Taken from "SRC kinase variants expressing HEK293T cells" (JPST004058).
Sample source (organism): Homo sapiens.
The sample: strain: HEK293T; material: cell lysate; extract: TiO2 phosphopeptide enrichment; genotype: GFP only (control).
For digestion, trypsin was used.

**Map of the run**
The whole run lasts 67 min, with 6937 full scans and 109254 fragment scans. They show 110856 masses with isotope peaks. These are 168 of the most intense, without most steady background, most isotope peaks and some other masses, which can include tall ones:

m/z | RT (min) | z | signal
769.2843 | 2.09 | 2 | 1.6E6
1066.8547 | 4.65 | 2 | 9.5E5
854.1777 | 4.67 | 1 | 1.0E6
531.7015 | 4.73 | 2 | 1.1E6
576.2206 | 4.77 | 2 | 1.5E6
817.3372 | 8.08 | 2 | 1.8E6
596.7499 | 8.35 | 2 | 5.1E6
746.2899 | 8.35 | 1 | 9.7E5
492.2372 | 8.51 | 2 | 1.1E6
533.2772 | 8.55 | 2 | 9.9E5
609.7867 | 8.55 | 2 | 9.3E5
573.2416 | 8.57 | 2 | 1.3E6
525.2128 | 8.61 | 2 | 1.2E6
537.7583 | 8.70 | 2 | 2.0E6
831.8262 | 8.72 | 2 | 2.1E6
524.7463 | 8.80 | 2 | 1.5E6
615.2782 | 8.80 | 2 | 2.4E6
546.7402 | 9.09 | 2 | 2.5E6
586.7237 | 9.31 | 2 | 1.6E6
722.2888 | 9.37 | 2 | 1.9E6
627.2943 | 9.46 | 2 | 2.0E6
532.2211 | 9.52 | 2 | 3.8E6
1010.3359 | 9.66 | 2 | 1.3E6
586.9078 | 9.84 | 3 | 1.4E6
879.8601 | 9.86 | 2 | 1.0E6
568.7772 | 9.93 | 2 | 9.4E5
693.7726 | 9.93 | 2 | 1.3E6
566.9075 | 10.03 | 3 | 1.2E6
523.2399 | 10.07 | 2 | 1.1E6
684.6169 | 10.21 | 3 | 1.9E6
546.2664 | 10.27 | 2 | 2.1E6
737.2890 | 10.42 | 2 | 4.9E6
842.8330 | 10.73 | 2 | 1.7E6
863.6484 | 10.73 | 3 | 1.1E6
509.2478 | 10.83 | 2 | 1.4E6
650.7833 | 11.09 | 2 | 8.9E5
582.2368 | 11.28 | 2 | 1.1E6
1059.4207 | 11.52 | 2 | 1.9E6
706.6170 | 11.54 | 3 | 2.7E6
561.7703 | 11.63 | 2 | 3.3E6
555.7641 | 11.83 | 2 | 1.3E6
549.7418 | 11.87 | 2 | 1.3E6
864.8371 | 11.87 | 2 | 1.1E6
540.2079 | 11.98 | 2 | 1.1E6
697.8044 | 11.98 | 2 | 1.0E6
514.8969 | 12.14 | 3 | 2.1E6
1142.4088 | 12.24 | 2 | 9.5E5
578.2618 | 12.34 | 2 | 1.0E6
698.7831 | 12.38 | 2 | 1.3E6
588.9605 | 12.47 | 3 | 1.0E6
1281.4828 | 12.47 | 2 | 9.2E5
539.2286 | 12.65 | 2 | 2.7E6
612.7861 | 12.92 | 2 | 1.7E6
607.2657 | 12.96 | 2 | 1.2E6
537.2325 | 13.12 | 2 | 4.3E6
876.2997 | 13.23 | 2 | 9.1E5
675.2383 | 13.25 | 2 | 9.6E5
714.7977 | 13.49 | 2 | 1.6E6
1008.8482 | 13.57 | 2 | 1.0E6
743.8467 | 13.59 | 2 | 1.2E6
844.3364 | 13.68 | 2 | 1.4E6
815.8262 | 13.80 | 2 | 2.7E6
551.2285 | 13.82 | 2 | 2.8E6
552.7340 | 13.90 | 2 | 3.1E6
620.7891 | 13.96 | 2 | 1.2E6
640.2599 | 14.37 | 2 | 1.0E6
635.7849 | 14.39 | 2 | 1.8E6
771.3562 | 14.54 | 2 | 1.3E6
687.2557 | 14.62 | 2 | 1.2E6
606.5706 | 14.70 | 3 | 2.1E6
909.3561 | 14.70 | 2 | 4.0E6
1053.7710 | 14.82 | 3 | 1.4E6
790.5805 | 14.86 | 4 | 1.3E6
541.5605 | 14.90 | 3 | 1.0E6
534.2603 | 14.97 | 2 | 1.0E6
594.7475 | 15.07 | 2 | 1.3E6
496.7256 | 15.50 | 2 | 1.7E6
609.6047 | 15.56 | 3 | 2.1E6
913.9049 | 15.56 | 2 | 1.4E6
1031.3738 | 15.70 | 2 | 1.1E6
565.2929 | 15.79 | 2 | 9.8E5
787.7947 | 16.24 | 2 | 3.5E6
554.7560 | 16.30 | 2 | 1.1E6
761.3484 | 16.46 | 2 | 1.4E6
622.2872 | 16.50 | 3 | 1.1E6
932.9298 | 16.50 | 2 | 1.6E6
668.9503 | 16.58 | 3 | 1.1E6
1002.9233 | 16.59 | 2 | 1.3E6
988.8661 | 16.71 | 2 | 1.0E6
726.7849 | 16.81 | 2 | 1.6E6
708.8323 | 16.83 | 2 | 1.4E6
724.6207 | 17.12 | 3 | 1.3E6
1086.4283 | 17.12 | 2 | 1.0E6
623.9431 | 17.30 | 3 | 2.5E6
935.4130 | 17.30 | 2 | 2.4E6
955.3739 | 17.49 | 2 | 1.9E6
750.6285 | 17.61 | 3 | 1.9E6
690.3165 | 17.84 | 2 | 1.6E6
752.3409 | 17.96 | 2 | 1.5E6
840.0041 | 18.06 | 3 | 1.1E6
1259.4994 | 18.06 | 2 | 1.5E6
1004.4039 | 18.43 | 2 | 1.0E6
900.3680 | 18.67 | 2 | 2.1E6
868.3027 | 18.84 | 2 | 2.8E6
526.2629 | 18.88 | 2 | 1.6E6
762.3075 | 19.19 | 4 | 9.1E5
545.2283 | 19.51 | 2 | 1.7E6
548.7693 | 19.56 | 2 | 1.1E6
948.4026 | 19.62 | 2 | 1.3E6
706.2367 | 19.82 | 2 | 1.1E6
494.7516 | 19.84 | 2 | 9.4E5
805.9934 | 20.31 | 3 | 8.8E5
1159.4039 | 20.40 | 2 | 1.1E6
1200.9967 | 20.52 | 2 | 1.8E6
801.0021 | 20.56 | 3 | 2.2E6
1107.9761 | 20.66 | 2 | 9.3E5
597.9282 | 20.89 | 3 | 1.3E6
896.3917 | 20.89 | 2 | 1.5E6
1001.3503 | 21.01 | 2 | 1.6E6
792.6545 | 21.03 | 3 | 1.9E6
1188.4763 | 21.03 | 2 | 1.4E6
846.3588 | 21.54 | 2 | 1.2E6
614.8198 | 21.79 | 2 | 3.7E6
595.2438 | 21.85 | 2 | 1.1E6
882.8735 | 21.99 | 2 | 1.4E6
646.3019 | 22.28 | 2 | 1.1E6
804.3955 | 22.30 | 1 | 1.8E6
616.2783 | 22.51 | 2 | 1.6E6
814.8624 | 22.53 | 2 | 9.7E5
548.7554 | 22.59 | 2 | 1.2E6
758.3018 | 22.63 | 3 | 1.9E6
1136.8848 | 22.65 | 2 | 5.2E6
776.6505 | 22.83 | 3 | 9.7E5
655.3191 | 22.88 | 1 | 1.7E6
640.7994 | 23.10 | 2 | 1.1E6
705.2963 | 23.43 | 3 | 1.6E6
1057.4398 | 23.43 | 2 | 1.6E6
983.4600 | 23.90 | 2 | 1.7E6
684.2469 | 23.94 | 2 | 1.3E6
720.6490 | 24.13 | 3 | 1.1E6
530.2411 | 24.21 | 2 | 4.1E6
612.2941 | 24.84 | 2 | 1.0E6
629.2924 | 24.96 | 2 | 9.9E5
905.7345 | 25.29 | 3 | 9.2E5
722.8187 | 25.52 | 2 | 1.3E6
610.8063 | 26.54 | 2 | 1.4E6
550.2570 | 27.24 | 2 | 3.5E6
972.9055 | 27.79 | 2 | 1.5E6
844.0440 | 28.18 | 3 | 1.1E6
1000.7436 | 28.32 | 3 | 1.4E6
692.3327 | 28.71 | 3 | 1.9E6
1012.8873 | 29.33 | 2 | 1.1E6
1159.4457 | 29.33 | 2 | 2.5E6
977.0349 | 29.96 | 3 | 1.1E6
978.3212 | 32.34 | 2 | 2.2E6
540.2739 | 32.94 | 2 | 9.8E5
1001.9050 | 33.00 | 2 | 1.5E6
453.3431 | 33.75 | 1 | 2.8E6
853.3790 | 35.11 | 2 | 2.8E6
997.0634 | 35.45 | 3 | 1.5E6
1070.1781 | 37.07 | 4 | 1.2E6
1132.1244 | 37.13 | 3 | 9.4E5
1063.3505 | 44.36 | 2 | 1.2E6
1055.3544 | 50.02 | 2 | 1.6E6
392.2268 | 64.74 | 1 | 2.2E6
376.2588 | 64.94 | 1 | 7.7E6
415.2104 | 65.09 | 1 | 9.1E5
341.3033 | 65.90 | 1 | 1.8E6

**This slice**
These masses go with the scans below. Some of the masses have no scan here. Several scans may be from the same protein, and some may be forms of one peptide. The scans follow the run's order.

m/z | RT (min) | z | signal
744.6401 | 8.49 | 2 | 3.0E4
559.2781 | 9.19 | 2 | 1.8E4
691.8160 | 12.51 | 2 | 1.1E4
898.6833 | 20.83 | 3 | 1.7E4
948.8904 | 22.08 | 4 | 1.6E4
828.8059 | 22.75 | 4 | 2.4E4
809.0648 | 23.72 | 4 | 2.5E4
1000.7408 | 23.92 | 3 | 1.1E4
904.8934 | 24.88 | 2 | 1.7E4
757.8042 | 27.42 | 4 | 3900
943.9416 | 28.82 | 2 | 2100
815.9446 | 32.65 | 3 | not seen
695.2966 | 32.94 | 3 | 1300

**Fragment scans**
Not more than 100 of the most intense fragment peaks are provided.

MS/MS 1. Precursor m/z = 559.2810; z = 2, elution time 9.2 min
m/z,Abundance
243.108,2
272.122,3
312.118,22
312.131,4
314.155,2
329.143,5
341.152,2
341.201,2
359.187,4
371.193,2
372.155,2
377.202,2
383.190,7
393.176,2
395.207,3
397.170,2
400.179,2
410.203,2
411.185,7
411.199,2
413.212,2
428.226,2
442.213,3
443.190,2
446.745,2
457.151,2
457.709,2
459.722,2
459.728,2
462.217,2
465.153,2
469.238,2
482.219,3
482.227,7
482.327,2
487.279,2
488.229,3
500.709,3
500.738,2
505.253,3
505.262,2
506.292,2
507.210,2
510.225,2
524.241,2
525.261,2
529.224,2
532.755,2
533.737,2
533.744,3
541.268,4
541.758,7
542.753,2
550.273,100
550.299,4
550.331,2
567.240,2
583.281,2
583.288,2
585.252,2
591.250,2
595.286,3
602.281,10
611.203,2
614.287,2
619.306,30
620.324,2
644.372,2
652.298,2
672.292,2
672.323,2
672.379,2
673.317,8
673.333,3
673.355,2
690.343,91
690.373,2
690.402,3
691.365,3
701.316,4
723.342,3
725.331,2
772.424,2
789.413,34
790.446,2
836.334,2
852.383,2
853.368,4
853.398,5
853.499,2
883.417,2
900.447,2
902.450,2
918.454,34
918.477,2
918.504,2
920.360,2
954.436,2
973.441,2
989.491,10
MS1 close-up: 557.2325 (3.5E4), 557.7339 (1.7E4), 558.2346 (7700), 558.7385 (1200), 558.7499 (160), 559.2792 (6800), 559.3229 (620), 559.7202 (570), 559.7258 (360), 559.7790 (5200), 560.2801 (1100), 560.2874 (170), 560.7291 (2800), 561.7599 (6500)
Fragment annotation: 377.202 -> y3; 505.262 -> y4; 619.306 -> y5; 690.343 -> y6; 789.413 -> y7; 395.207 -> y7^2; 918.454 -> y8; 459.728 -> y8^2; 989.491 -> y9; 329.143 -> b3; 359.187 -> y3-18; 488.229 -> y4-17; 602.281 -> y5-17; 672.323 -> y6-18; 673.317 -> y6-17; 900.447 -> y8-18; 312.118 -> b3-17; 410.203 -> b4-18; 411.185 -> b4-17; 482.227 -> b5-17; 595.286 -> b6-18; 723.342 -> b7-18; 852.383 -> b8-18; 853.368 -> b8-17; 550.273 -> p-18^2; 243.108 -> internal-NQ; 371.193 -> internal-AEVA; 372.155 -> internal-NQE; 413.212 -> internal-VANQ; 443.190 -> internal-ANQE
First choice: QAEVANQETK
Confidence in the match: very high
Lower-ranked matches: none found
From: Non-histone chromosomal protein HMG-14 (HMGN1, P05114)

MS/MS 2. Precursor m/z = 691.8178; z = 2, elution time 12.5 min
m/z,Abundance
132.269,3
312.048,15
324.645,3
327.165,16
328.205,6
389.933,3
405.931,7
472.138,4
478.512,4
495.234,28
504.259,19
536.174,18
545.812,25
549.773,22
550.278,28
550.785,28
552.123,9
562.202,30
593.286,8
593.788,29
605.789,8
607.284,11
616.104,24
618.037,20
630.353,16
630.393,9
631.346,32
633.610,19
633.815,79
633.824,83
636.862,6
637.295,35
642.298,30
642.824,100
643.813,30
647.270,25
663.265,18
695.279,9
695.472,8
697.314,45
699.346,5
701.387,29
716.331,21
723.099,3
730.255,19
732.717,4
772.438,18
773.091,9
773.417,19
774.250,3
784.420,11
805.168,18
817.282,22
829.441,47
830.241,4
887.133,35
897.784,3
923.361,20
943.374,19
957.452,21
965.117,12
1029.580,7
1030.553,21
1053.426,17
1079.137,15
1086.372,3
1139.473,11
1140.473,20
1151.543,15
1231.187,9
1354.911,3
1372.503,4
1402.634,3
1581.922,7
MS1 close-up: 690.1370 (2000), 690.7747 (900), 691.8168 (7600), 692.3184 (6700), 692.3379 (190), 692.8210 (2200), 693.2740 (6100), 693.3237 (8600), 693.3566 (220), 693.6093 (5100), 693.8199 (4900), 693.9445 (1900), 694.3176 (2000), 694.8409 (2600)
Fragment annotation: 630.353 -> y5; 701.387 -> y6; 829.441 -> y8; 1139.473 -> b11; 549.773 -> y11-98^2; 593.286 -> y12-98^2; 327.165 -> b4-98; 536.174 -> b5-18; 642.824 -> p-98^2; 550.278 -> y11-98^2 M+1
First choice: VSS[Phospho]AEGAAKEEPK
Confidence in the match: high
Lower-ranked matches: VS[Phospho]SAEGAAKEEPK, very low
The doubt is over which residue is modified.
From: Non-histone chromosomal protein HMG-14 (HMGN1, P05114)

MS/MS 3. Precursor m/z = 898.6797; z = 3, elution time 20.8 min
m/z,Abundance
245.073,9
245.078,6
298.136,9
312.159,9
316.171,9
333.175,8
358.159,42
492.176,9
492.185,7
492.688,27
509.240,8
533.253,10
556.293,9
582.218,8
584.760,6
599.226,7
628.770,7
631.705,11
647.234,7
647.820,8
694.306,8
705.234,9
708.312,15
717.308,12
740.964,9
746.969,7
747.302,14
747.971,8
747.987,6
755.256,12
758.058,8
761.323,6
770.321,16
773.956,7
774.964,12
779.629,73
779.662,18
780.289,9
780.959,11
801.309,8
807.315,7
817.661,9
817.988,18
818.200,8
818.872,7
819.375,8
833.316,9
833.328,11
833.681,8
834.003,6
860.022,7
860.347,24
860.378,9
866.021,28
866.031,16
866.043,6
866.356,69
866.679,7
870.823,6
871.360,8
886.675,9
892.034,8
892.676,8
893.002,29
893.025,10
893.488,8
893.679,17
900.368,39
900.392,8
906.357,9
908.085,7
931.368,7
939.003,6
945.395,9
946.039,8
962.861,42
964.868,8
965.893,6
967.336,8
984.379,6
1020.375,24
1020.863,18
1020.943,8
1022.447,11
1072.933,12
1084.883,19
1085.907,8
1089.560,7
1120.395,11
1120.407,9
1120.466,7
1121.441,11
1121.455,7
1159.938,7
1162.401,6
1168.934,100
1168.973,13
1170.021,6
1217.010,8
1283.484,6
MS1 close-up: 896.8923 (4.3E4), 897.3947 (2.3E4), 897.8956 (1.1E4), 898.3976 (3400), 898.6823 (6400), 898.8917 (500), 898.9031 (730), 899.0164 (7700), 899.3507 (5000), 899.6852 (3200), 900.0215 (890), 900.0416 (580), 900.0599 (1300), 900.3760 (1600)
Fragment annotation: 333.175 -> y3; 533.253 -> y5; 755.256 -> y13^2; 962.861 -> y17^2; 1020.375 -> y18^2; 1084.883 -> y19^2; 1120.407 -> y20^2; 1168.934 -> y21^2; 779.629 -> y21^3; 245.078 -> b2; 358.159 -> b3; 770.321 -> b7; 717.308 -> y7-18; 1159.938 -> y21-18^2; 584.760 -> b11-17^2; 931.368 -> b17-98^2; 866.021 -> p-98^3; 892.676 -> p-18^3; 893.002 -> p-17^3; 298.136 -> internal-PAE; 599.226 -> internal-PAEN[Deamidated]GE; 866.356 -> p-98^3 M+1
First choice: EDLPAEN[Deamidated]GETKT[Phospho]EES[Phospho]PASDEAGEK
Confidence in the match: very low
Lower-ranked matches: none found
From: Non-histone chromosomal protein HMG-14 (HMGN1, P05114), if the peptide is right

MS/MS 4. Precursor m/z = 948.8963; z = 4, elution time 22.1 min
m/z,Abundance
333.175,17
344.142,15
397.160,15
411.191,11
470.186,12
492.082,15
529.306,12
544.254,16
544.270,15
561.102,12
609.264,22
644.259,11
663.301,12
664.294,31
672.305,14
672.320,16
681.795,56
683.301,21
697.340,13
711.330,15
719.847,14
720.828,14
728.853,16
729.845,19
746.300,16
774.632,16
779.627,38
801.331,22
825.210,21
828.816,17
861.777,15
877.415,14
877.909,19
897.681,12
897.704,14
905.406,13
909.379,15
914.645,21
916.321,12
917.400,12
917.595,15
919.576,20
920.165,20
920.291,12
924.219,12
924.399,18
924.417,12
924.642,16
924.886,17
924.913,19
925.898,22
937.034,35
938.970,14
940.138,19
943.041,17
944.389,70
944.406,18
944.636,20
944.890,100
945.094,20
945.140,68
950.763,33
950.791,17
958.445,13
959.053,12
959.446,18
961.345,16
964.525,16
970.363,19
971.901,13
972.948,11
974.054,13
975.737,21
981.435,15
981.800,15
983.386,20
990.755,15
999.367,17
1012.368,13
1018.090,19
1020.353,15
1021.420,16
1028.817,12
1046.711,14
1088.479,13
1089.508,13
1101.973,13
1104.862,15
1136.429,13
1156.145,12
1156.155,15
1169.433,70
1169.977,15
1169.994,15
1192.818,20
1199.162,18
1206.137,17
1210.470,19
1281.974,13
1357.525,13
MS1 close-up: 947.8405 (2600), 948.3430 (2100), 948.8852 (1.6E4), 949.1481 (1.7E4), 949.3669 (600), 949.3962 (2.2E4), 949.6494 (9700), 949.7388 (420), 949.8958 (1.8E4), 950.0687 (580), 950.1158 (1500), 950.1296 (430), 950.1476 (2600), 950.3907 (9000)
Fragment annotation: none
First choice: no peptide assigned

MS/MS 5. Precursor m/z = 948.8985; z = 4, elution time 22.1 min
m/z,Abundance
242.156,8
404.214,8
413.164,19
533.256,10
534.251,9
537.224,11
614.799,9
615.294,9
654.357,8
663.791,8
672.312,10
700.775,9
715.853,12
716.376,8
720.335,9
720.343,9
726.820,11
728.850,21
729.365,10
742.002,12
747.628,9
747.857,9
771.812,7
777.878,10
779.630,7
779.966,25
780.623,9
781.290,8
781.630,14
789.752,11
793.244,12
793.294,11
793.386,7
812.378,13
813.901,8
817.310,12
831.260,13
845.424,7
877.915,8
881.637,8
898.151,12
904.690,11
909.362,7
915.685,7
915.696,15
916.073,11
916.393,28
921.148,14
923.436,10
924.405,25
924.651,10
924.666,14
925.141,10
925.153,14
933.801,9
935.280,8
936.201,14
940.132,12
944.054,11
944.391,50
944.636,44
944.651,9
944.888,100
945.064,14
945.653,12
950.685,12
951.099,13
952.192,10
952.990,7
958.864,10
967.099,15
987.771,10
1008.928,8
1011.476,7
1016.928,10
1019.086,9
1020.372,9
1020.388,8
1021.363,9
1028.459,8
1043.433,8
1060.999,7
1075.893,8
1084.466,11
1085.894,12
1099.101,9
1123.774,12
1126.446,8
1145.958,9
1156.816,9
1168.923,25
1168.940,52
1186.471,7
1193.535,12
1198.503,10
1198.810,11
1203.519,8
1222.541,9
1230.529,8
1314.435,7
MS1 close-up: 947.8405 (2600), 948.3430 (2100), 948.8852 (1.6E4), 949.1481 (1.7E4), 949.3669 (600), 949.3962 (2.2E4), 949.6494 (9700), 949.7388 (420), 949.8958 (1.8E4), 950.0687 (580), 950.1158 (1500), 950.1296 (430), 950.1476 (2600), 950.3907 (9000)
Fragment annotation: none
First choice: not identified

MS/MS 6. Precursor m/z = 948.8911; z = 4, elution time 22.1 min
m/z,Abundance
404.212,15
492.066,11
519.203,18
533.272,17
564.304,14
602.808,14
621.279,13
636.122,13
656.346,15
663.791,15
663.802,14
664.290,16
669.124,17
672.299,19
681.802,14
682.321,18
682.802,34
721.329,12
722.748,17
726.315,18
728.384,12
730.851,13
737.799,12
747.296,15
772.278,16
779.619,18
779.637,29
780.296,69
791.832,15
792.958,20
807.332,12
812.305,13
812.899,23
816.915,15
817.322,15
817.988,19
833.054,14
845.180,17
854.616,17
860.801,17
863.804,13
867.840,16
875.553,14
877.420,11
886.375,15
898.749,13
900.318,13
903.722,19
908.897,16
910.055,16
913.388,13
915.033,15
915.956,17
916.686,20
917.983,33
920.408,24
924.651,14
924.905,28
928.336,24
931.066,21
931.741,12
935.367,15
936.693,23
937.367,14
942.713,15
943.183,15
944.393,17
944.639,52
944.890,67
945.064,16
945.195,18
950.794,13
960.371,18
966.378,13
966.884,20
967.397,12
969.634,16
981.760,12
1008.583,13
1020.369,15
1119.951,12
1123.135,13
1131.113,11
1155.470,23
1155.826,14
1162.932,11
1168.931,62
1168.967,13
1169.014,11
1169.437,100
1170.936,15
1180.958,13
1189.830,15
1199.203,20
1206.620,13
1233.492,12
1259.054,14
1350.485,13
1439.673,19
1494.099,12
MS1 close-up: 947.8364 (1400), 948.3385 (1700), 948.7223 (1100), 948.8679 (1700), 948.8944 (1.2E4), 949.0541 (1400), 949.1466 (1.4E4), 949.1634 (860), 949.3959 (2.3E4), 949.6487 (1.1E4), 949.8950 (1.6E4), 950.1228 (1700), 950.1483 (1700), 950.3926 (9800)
Fragment annotation: none
First choice: unidentified

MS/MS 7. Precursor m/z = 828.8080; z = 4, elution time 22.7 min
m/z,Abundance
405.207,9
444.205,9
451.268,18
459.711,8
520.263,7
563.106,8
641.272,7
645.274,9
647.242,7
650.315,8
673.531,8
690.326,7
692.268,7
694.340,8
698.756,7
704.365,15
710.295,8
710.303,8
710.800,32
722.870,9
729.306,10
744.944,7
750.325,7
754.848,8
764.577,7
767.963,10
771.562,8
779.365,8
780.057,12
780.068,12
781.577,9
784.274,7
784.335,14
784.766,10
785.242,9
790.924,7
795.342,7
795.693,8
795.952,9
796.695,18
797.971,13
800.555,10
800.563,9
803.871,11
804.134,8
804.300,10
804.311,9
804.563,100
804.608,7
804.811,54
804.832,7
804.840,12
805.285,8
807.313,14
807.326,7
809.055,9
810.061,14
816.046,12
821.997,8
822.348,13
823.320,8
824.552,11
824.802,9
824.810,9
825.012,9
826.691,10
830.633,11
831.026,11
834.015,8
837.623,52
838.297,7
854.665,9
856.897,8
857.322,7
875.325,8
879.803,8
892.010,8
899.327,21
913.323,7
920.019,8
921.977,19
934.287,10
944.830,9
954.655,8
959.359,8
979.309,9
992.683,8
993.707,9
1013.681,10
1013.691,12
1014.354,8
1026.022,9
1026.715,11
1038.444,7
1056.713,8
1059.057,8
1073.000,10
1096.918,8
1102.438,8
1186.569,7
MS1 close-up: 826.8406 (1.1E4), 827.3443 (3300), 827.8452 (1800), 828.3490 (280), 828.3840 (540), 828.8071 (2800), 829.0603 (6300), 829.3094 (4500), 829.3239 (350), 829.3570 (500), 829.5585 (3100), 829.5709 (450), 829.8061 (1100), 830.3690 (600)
Fragment annotation: 692.268 -> y6; 807.313 -> y7; 784.274 -> y14^2; 954.655 -> y24^3; 1026.022 -> y26^3; 1059.057 -> y27^3; 451.268 -> b4; 959.359 -> b16^2; 444.205 -> y4-18; 784.335 -> b7-98; 710.295 -> b12-98^2; 804.311 -> p-98^4; 824.552 -> p-17^4; 824.802 -> p-17^4 M+1; 824.810 -> p-17^4 M+1
First choice: HVTLPS[Phospho]S[Phospho]PRSNT[Phospho]PMGDKDDDDDDDADEK
Confidence in the match: very low
Lower-ranked matches: HVTLPSS[Phospho]PRS[Phospho]NT[Phospho]PMGDKDDDDDDDADEK, very low; HVTLPS[Phospho]S[Phospho]PRS[Phospho]NTPMGDKDDDDDDDADEK, very low
The doubt is over which residue is modified.
From: E3 ubiquitin-protein ligase UBR4 (UBR4, Q5T4S7), if the peptide is right

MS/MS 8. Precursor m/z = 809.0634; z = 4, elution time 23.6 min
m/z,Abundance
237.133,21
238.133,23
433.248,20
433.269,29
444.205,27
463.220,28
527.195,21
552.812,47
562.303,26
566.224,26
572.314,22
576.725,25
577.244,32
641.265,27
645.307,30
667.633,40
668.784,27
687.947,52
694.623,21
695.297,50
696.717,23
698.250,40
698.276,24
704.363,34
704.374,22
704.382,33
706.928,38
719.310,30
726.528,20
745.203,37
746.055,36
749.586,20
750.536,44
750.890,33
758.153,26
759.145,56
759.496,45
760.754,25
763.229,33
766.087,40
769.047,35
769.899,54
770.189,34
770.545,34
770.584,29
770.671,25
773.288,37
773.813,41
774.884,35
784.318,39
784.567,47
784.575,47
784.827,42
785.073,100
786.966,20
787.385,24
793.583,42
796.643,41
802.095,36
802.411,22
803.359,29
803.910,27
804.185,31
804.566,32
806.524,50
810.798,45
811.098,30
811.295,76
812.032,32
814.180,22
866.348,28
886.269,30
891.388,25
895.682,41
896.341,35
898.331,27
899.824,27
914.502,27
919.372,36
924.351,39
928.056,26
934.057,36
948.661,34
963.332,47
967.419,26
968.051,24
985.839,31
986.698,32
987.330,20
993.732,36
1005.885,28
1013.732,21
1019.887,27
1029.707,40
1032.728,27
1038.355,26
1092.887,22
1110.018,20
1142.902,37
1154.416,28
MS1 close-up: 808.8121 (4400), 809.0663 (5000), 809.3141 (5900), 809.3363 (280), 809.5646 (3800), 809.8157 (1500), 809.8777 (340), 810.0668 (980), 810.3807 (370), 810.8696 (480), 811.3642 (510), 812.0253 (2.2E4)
Fragment annotation: none
First choice: no confident match

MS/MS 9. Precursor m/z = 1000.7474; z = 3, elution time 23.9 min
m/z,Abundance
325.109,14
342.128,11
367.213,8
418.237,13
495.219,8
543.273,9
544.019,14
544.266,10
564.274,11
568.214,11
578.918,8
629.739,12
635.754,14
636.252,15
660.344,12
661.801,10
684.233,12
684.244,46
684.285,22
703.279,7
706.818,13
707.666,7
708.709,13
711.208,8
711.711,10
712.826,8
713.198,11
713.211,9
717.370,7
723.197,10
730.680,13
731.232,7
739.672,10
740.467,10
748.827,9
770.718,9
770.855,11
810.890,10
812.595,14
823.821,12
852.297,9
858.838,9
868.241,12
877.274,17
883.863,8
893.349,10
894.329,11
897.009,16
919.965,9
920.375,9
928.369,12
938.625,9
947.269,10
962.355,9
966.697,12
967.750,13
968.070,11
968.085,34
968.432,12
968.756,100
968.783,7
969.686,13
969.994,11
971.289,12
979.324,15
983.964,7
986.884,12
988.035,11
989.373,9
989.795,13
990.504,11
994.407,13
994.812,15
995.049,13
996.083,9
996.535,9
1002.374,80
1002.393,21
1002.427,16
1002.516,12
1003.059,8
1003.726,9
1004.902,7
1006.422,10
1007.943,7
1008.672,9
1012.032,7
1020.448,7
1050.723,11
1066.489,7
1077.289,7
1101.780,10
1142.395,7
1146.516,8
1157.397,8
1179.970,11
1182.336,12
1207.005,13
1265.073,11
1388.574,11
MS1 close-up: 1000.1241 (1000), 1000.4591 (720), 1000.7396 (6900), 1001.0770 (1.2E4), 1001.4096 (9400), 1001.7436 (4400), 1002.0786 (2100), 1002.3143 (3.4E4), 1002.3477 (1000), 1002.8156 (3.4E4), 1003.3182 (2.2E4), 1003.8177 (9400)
Fragment annotation: 418.237 -> y4; 543.273 -> y11^2; 1006.422 -> y21^2; 989.373 -> b10; 1002.393 -> b22-98^2; 968.085 -> p-98^3; 995.049 -> p-17^3
First choice: TS[Phospho]PADHGGSVGSESGGS[Phospho]AVDSVAGEHSVSGR
Confidence in the match: very low
Lower-ranked matches: TS[Phospho]PADHGGSVGSES[Phospho]GGSAVDSVAGEHSVSGR, very low; TS[Phospho]PADHGGSVGS[Phospho]ESGGSAVDSVAGEHSVSGR, very low; TS[Phospho]PADHGGSVGSESGGSAVDS[Phospho]VAGEHSVSGR, very low
The doubt is over which residue is modified.
From: E3 ubiquitin-protein ligase UBR4 (UBR4, Q5T4S7), if the peptide is right

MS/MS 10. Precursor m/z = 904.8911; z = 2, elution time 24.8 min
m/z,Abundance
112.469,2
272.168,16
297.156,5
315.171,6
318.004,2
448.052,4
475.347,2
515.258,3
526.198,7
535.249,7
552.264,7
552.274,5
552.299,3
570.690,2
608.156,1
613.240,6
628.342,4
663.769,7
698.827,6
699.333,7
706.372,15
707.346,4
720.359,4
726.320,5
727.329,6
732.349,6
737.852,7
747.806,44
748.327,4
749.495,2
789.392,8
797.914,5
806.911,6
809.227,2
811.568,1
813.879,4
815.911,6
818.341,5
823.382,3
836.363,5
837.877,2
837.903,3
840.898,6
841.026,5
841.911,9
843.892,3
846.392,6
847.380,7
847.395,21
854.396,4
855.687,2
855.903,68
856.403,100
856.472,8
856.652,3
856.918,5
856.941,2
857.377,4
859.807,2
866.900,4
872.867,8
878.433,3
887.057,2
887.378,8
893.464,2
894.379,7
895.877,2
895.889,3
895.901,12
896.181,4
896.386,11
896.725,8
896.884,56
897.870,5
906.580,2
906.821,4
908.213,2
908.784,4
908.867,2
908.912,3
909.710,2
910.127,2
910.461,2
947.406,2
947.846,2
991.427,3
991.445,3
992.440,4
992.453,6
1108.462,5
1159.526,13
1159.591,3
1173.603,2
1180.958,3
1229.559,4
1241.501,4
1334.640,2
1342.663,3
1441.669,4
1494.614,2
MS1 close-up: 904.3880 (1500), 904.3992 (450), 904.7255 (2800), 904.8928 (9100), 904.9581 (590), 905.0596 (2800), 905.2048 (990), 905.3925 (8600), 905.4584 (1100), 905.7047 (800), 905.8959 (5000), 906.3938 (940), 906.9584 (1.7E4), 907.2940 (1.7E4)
Fragment annotation: 272.168 -> y2; 526.198 -> y4; 613.240 -> y5; 726.320 -> y6; 991.427 -> y8; 1159.526 -> y10; 663.769 -> y11^2; 1494.614 -> y13; 747.806 -> y13^2; 315.171 -> b3; 818.341 -> b8; 515.258 -> y5-98; 628.342 -> y6-98; 836.363 -> y7-18; 893.464 -> y8-98; 698.827 -> y13-98^2; 297.156 -> b3-18; 552.274 -> b6-98; 720.359 -> b8-98; 855.903 -> p-98^2; 895.889 -> p-18^2; 896.386 -> p-17^2; 699.333 -> y13-98^2 M+1; 856.403 -> p-98^2 M+1
First choice: NSLPAS[Phospho]PAHQLSSS[Phospho]PR
Confidence in the match: high
Lower-ranked matches: NSLPAS[Phospho]PAHQLSS[Phospho]SPR, very low
The doubt is over which residue is modified.
From: Histone-lysine N-methyltransferase, H3 lysine-79 specific (DOT1L, Q8TEK3)

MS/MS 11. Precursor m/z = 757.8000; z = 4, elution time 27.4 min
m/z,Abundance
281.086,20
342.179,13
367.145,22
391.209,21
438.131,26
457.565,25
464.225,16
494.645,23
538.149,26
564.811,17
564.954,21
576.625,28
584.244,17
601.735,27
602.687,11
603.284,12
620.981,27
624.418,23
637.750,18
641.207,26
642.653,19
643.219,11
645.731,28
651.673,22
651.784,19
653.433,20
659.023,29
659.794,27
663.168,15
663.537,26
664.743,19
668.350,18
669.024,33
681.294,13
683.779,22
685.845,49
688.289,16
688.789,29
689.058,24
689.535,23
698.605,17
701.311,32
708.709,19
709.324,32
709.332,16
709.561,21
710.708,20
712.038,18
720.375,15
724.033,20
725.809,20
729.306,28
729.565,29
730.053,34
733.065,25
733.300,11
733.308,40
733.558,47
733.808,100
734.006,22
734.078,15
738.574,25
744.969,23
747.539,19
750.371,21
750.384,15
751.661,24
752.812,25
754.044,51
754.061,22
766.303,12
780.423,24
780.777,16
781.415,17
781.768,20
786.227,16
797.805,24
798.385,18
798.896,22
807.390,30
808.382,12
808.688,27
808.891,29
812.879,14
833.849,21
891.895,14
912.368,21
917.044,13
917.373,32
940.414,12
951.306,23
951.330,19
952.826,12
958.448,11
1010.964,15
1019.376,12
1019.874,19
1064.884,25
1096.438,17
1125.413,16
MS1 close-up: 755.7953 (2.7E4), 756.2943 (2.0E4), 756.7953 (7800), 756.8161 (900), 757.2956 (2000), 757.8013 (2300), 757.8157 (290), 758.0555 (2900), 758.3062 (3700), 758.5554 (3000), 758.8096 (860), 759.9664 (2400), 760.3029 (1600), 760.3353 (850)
Fragment annotation: none
First choice: unknown

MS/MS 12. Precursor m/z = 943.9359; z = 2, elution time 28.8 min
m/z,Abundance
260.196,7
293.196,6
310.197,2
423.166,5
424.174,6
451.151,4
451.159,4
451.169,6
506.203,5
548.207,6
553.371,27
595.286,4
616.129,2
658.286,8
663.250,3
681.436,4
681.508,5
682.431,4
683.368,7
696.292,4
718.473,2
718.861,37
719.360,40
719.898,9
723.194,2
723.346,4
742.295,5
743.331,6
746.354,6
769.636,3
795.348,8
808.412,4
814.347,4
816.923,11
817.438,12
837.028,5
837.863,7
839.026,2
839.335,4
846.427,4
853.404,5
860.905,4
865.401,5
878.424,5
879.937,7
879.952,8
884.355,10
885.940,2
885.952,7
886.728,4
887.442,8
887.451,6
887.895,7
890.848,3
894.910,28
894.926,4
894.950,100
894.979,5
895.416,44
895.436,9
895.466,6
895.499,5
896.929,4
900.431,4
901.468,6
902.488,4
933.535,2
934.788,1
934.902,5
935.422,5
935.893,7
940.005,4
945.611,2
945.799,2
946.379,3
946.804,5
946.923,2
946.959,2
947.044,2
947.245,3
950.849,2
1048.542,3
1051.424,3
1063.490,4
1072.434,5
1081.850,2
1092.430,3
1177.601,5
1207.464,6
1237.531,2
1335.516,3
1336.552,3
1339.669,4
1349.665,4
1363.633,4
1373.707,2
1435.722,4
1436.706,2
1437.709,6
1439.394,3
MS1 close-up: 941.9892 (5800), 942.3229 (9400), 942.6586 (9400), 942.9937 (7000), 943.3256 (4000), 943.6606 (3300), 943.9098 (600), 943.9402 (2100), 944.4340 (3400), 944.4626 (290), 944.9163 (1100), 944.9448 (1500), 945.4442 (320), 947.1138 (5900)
Fragment annotation: 260.196 -> y2; 553.371 -> y5; 681.436 -> y6; 1048.542 -> y9; 1339.669 -> y11; 1436.706 -> y12; 718.861 -> y12^2; 816.923 -> y14^2; 451.159 -> b4; 548.207 -> b5; 839.335 -> b7; 814.347 -> b14^2; 808.412 -> y14-17^2; 423.166 -> a4; 894.950 -> p-98^2; 935.422 -> p-17^2; 719.360 -> y12^2 M+1
First choice: S[Phospho]SPVPYQDHDQPPVLK
Confidence in the match: low
Lower-ranked matches: SS[Phospho]PVPYQDHDQPPVLK, very low
The doubt is over which residue is modified.
From: Histone-lysine N-methyltransferase, H3 lysine-79 specific (DOT1L, Q8TEK3)

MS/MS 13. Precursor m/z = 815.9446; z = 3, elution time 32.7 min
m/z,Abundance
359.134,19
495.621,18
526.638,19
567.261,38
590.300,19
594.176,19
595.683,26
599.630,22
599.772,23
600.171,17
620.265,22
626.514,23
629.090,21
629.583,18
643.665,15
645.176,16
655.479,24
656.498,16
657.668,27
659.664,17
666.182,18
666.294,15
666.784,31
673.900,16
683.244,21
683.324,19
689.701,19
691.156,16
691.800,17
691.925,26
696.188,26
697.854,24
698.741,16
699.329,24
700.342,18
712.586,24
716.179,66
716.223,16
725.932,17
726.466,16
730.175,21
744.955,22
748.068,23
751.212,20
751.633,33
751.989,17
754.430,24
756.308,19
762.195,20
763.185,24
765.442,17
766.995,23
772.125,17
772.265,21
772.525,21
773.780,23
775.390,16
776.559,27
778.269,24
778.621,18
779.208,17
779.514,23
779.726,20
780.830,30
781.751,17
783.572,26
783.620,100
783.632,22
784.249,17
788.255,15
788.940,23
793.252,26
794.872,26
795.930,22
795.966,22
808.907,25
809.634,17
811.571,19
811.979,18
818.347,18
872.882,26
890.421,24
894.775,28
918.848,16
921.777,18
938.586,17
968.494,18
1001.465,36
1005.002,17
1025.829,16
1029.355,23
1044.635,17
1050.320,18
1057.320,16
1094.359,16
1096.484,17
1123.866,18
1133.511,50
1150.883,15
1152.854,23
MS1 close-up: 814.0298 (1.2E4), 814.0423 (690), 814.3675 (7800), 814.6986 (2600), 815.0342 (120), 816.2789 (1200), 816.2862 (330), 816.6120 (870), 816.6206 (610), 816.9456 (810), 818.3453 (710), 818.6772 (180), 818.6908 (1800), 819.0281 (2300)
Fragment annotation: none
First choice: no peptide assigned

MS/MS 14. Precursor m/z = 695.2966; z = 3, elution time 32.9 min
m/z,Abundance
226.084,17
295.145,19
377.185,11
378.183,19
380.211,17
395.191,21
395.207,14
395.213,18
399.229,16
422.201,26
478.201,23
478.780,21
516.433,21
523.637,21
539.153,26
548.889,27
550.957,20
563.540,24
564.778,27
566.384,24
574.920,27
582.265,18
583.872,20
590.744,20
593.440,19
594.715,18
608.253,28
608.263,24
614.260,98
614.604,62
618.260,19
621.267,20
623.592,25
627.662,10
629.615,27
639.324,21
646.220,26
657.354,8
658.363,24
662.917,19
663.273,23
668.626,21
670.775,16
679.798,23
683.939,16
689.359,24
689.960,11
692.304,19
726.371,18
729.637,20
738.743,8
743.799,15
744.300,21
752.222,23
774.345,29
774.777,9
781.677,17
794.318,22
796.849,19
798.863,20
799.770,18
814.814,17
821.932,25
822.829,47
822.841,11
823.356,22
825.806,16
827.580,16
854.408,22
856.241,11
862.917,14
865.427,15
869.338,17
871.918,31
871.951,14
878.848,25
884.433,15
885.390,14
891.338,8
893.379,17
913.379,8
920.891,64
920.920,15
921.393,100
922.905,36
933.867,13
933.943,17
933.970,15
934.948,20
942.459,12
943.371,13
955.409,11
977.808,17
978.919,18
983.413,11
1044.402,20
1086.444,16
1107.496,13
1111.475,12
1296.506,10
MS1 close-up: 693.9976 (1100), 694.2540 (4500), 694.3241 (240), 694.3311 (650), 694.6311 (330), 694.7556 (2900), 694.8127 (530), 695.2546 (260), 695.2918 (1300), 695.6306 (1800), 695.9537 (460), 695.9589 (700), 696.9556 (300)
Fragment annotation: 657.354 -> y6; 478.201 -> y8^2; 743.799 -> y12^2; 794.318 -> y13^2; 822.829 -> y14^2; 920.891 -> y16^2; 614.260 -> y16^3; 726.371 -> y7-98; 621.267 -> y11-98^2; 226.084 -> b2-18; 422.201 -> b4-18; 1111.475 -> b10-18; 744.300 -> y12^2 M+1; 921.393 -> y16^2 M+1
First choice: ENPVGTFHC[Carbamidomethyl]SMS[Phospho]PGNLEK
Confidence in the match: high
Lower-ranked matches: none found
From: Tyrosine-protein phosphatase non-receptor type 9 (PTPN9, P43378)

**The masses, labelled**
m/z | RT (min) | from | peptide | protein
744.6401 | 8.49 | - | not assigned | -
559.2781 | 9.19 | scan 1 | QAEVANQETK | HMGN1
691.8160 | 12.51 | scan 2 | VSS[Phospho]AEGAAKEEPK (site uncertain) | HMGN1
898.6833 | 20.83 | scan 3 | EDLPAEN[Deamidated]GETKT[Phospho]EES[Phospho]PASDEAGEK (only a guess) | HMGN1, if the peptide is right
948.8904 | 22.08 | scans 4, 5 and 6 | not assigned | -
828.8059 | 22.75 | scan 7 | HVTLPS[Phospho]S[Phospho]PRSNT[Phospho]PMGDKDDDDDDDADEK (only a guess) | UBR4, if the peptide is right
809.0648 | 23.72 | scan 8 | not assigned | -
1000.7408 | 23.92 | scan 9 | TS[Phospho]PADHGGSVGSESGGS[Phospho]AVDSVAGEHSVSGR (only a guess) | UBR4, if the peptide is right
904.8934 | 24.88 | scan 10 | NSLPAS[Phospho]PAHQLSSS[Phospho]PR (site uncertain) | DOT1L
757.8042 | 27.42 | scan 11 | not assigned | -
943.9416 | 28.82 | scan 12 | S[Phospho]SPVPYQDHDQPPVLK (site uncertain) | DOT1L
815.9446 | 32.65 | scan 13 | not assigned | -
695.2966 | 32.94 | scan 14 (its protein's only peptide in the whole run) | ENPVGTFHC[Carbamidomethyl]SMS[Phospho]PGNLEK | PTPN9 (rests on one peptide)

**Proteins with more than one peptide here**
- Scans 1 and 2: 2 peptides of Non-histone chromosomal protein HMG-14 (HMGN1, P05114). These scans cover residues 6-18 and 62-71 of its 100 residues. Scan 3 may belong here too.
- Scans 10 and 12: 2 peptides of Histone-lysine N-methyltransferase, H3 lysine-79 specific (DOT1L, Q8TEK3). These scans cover residues 996-1011 and 1152-1167 of its 1537 residues.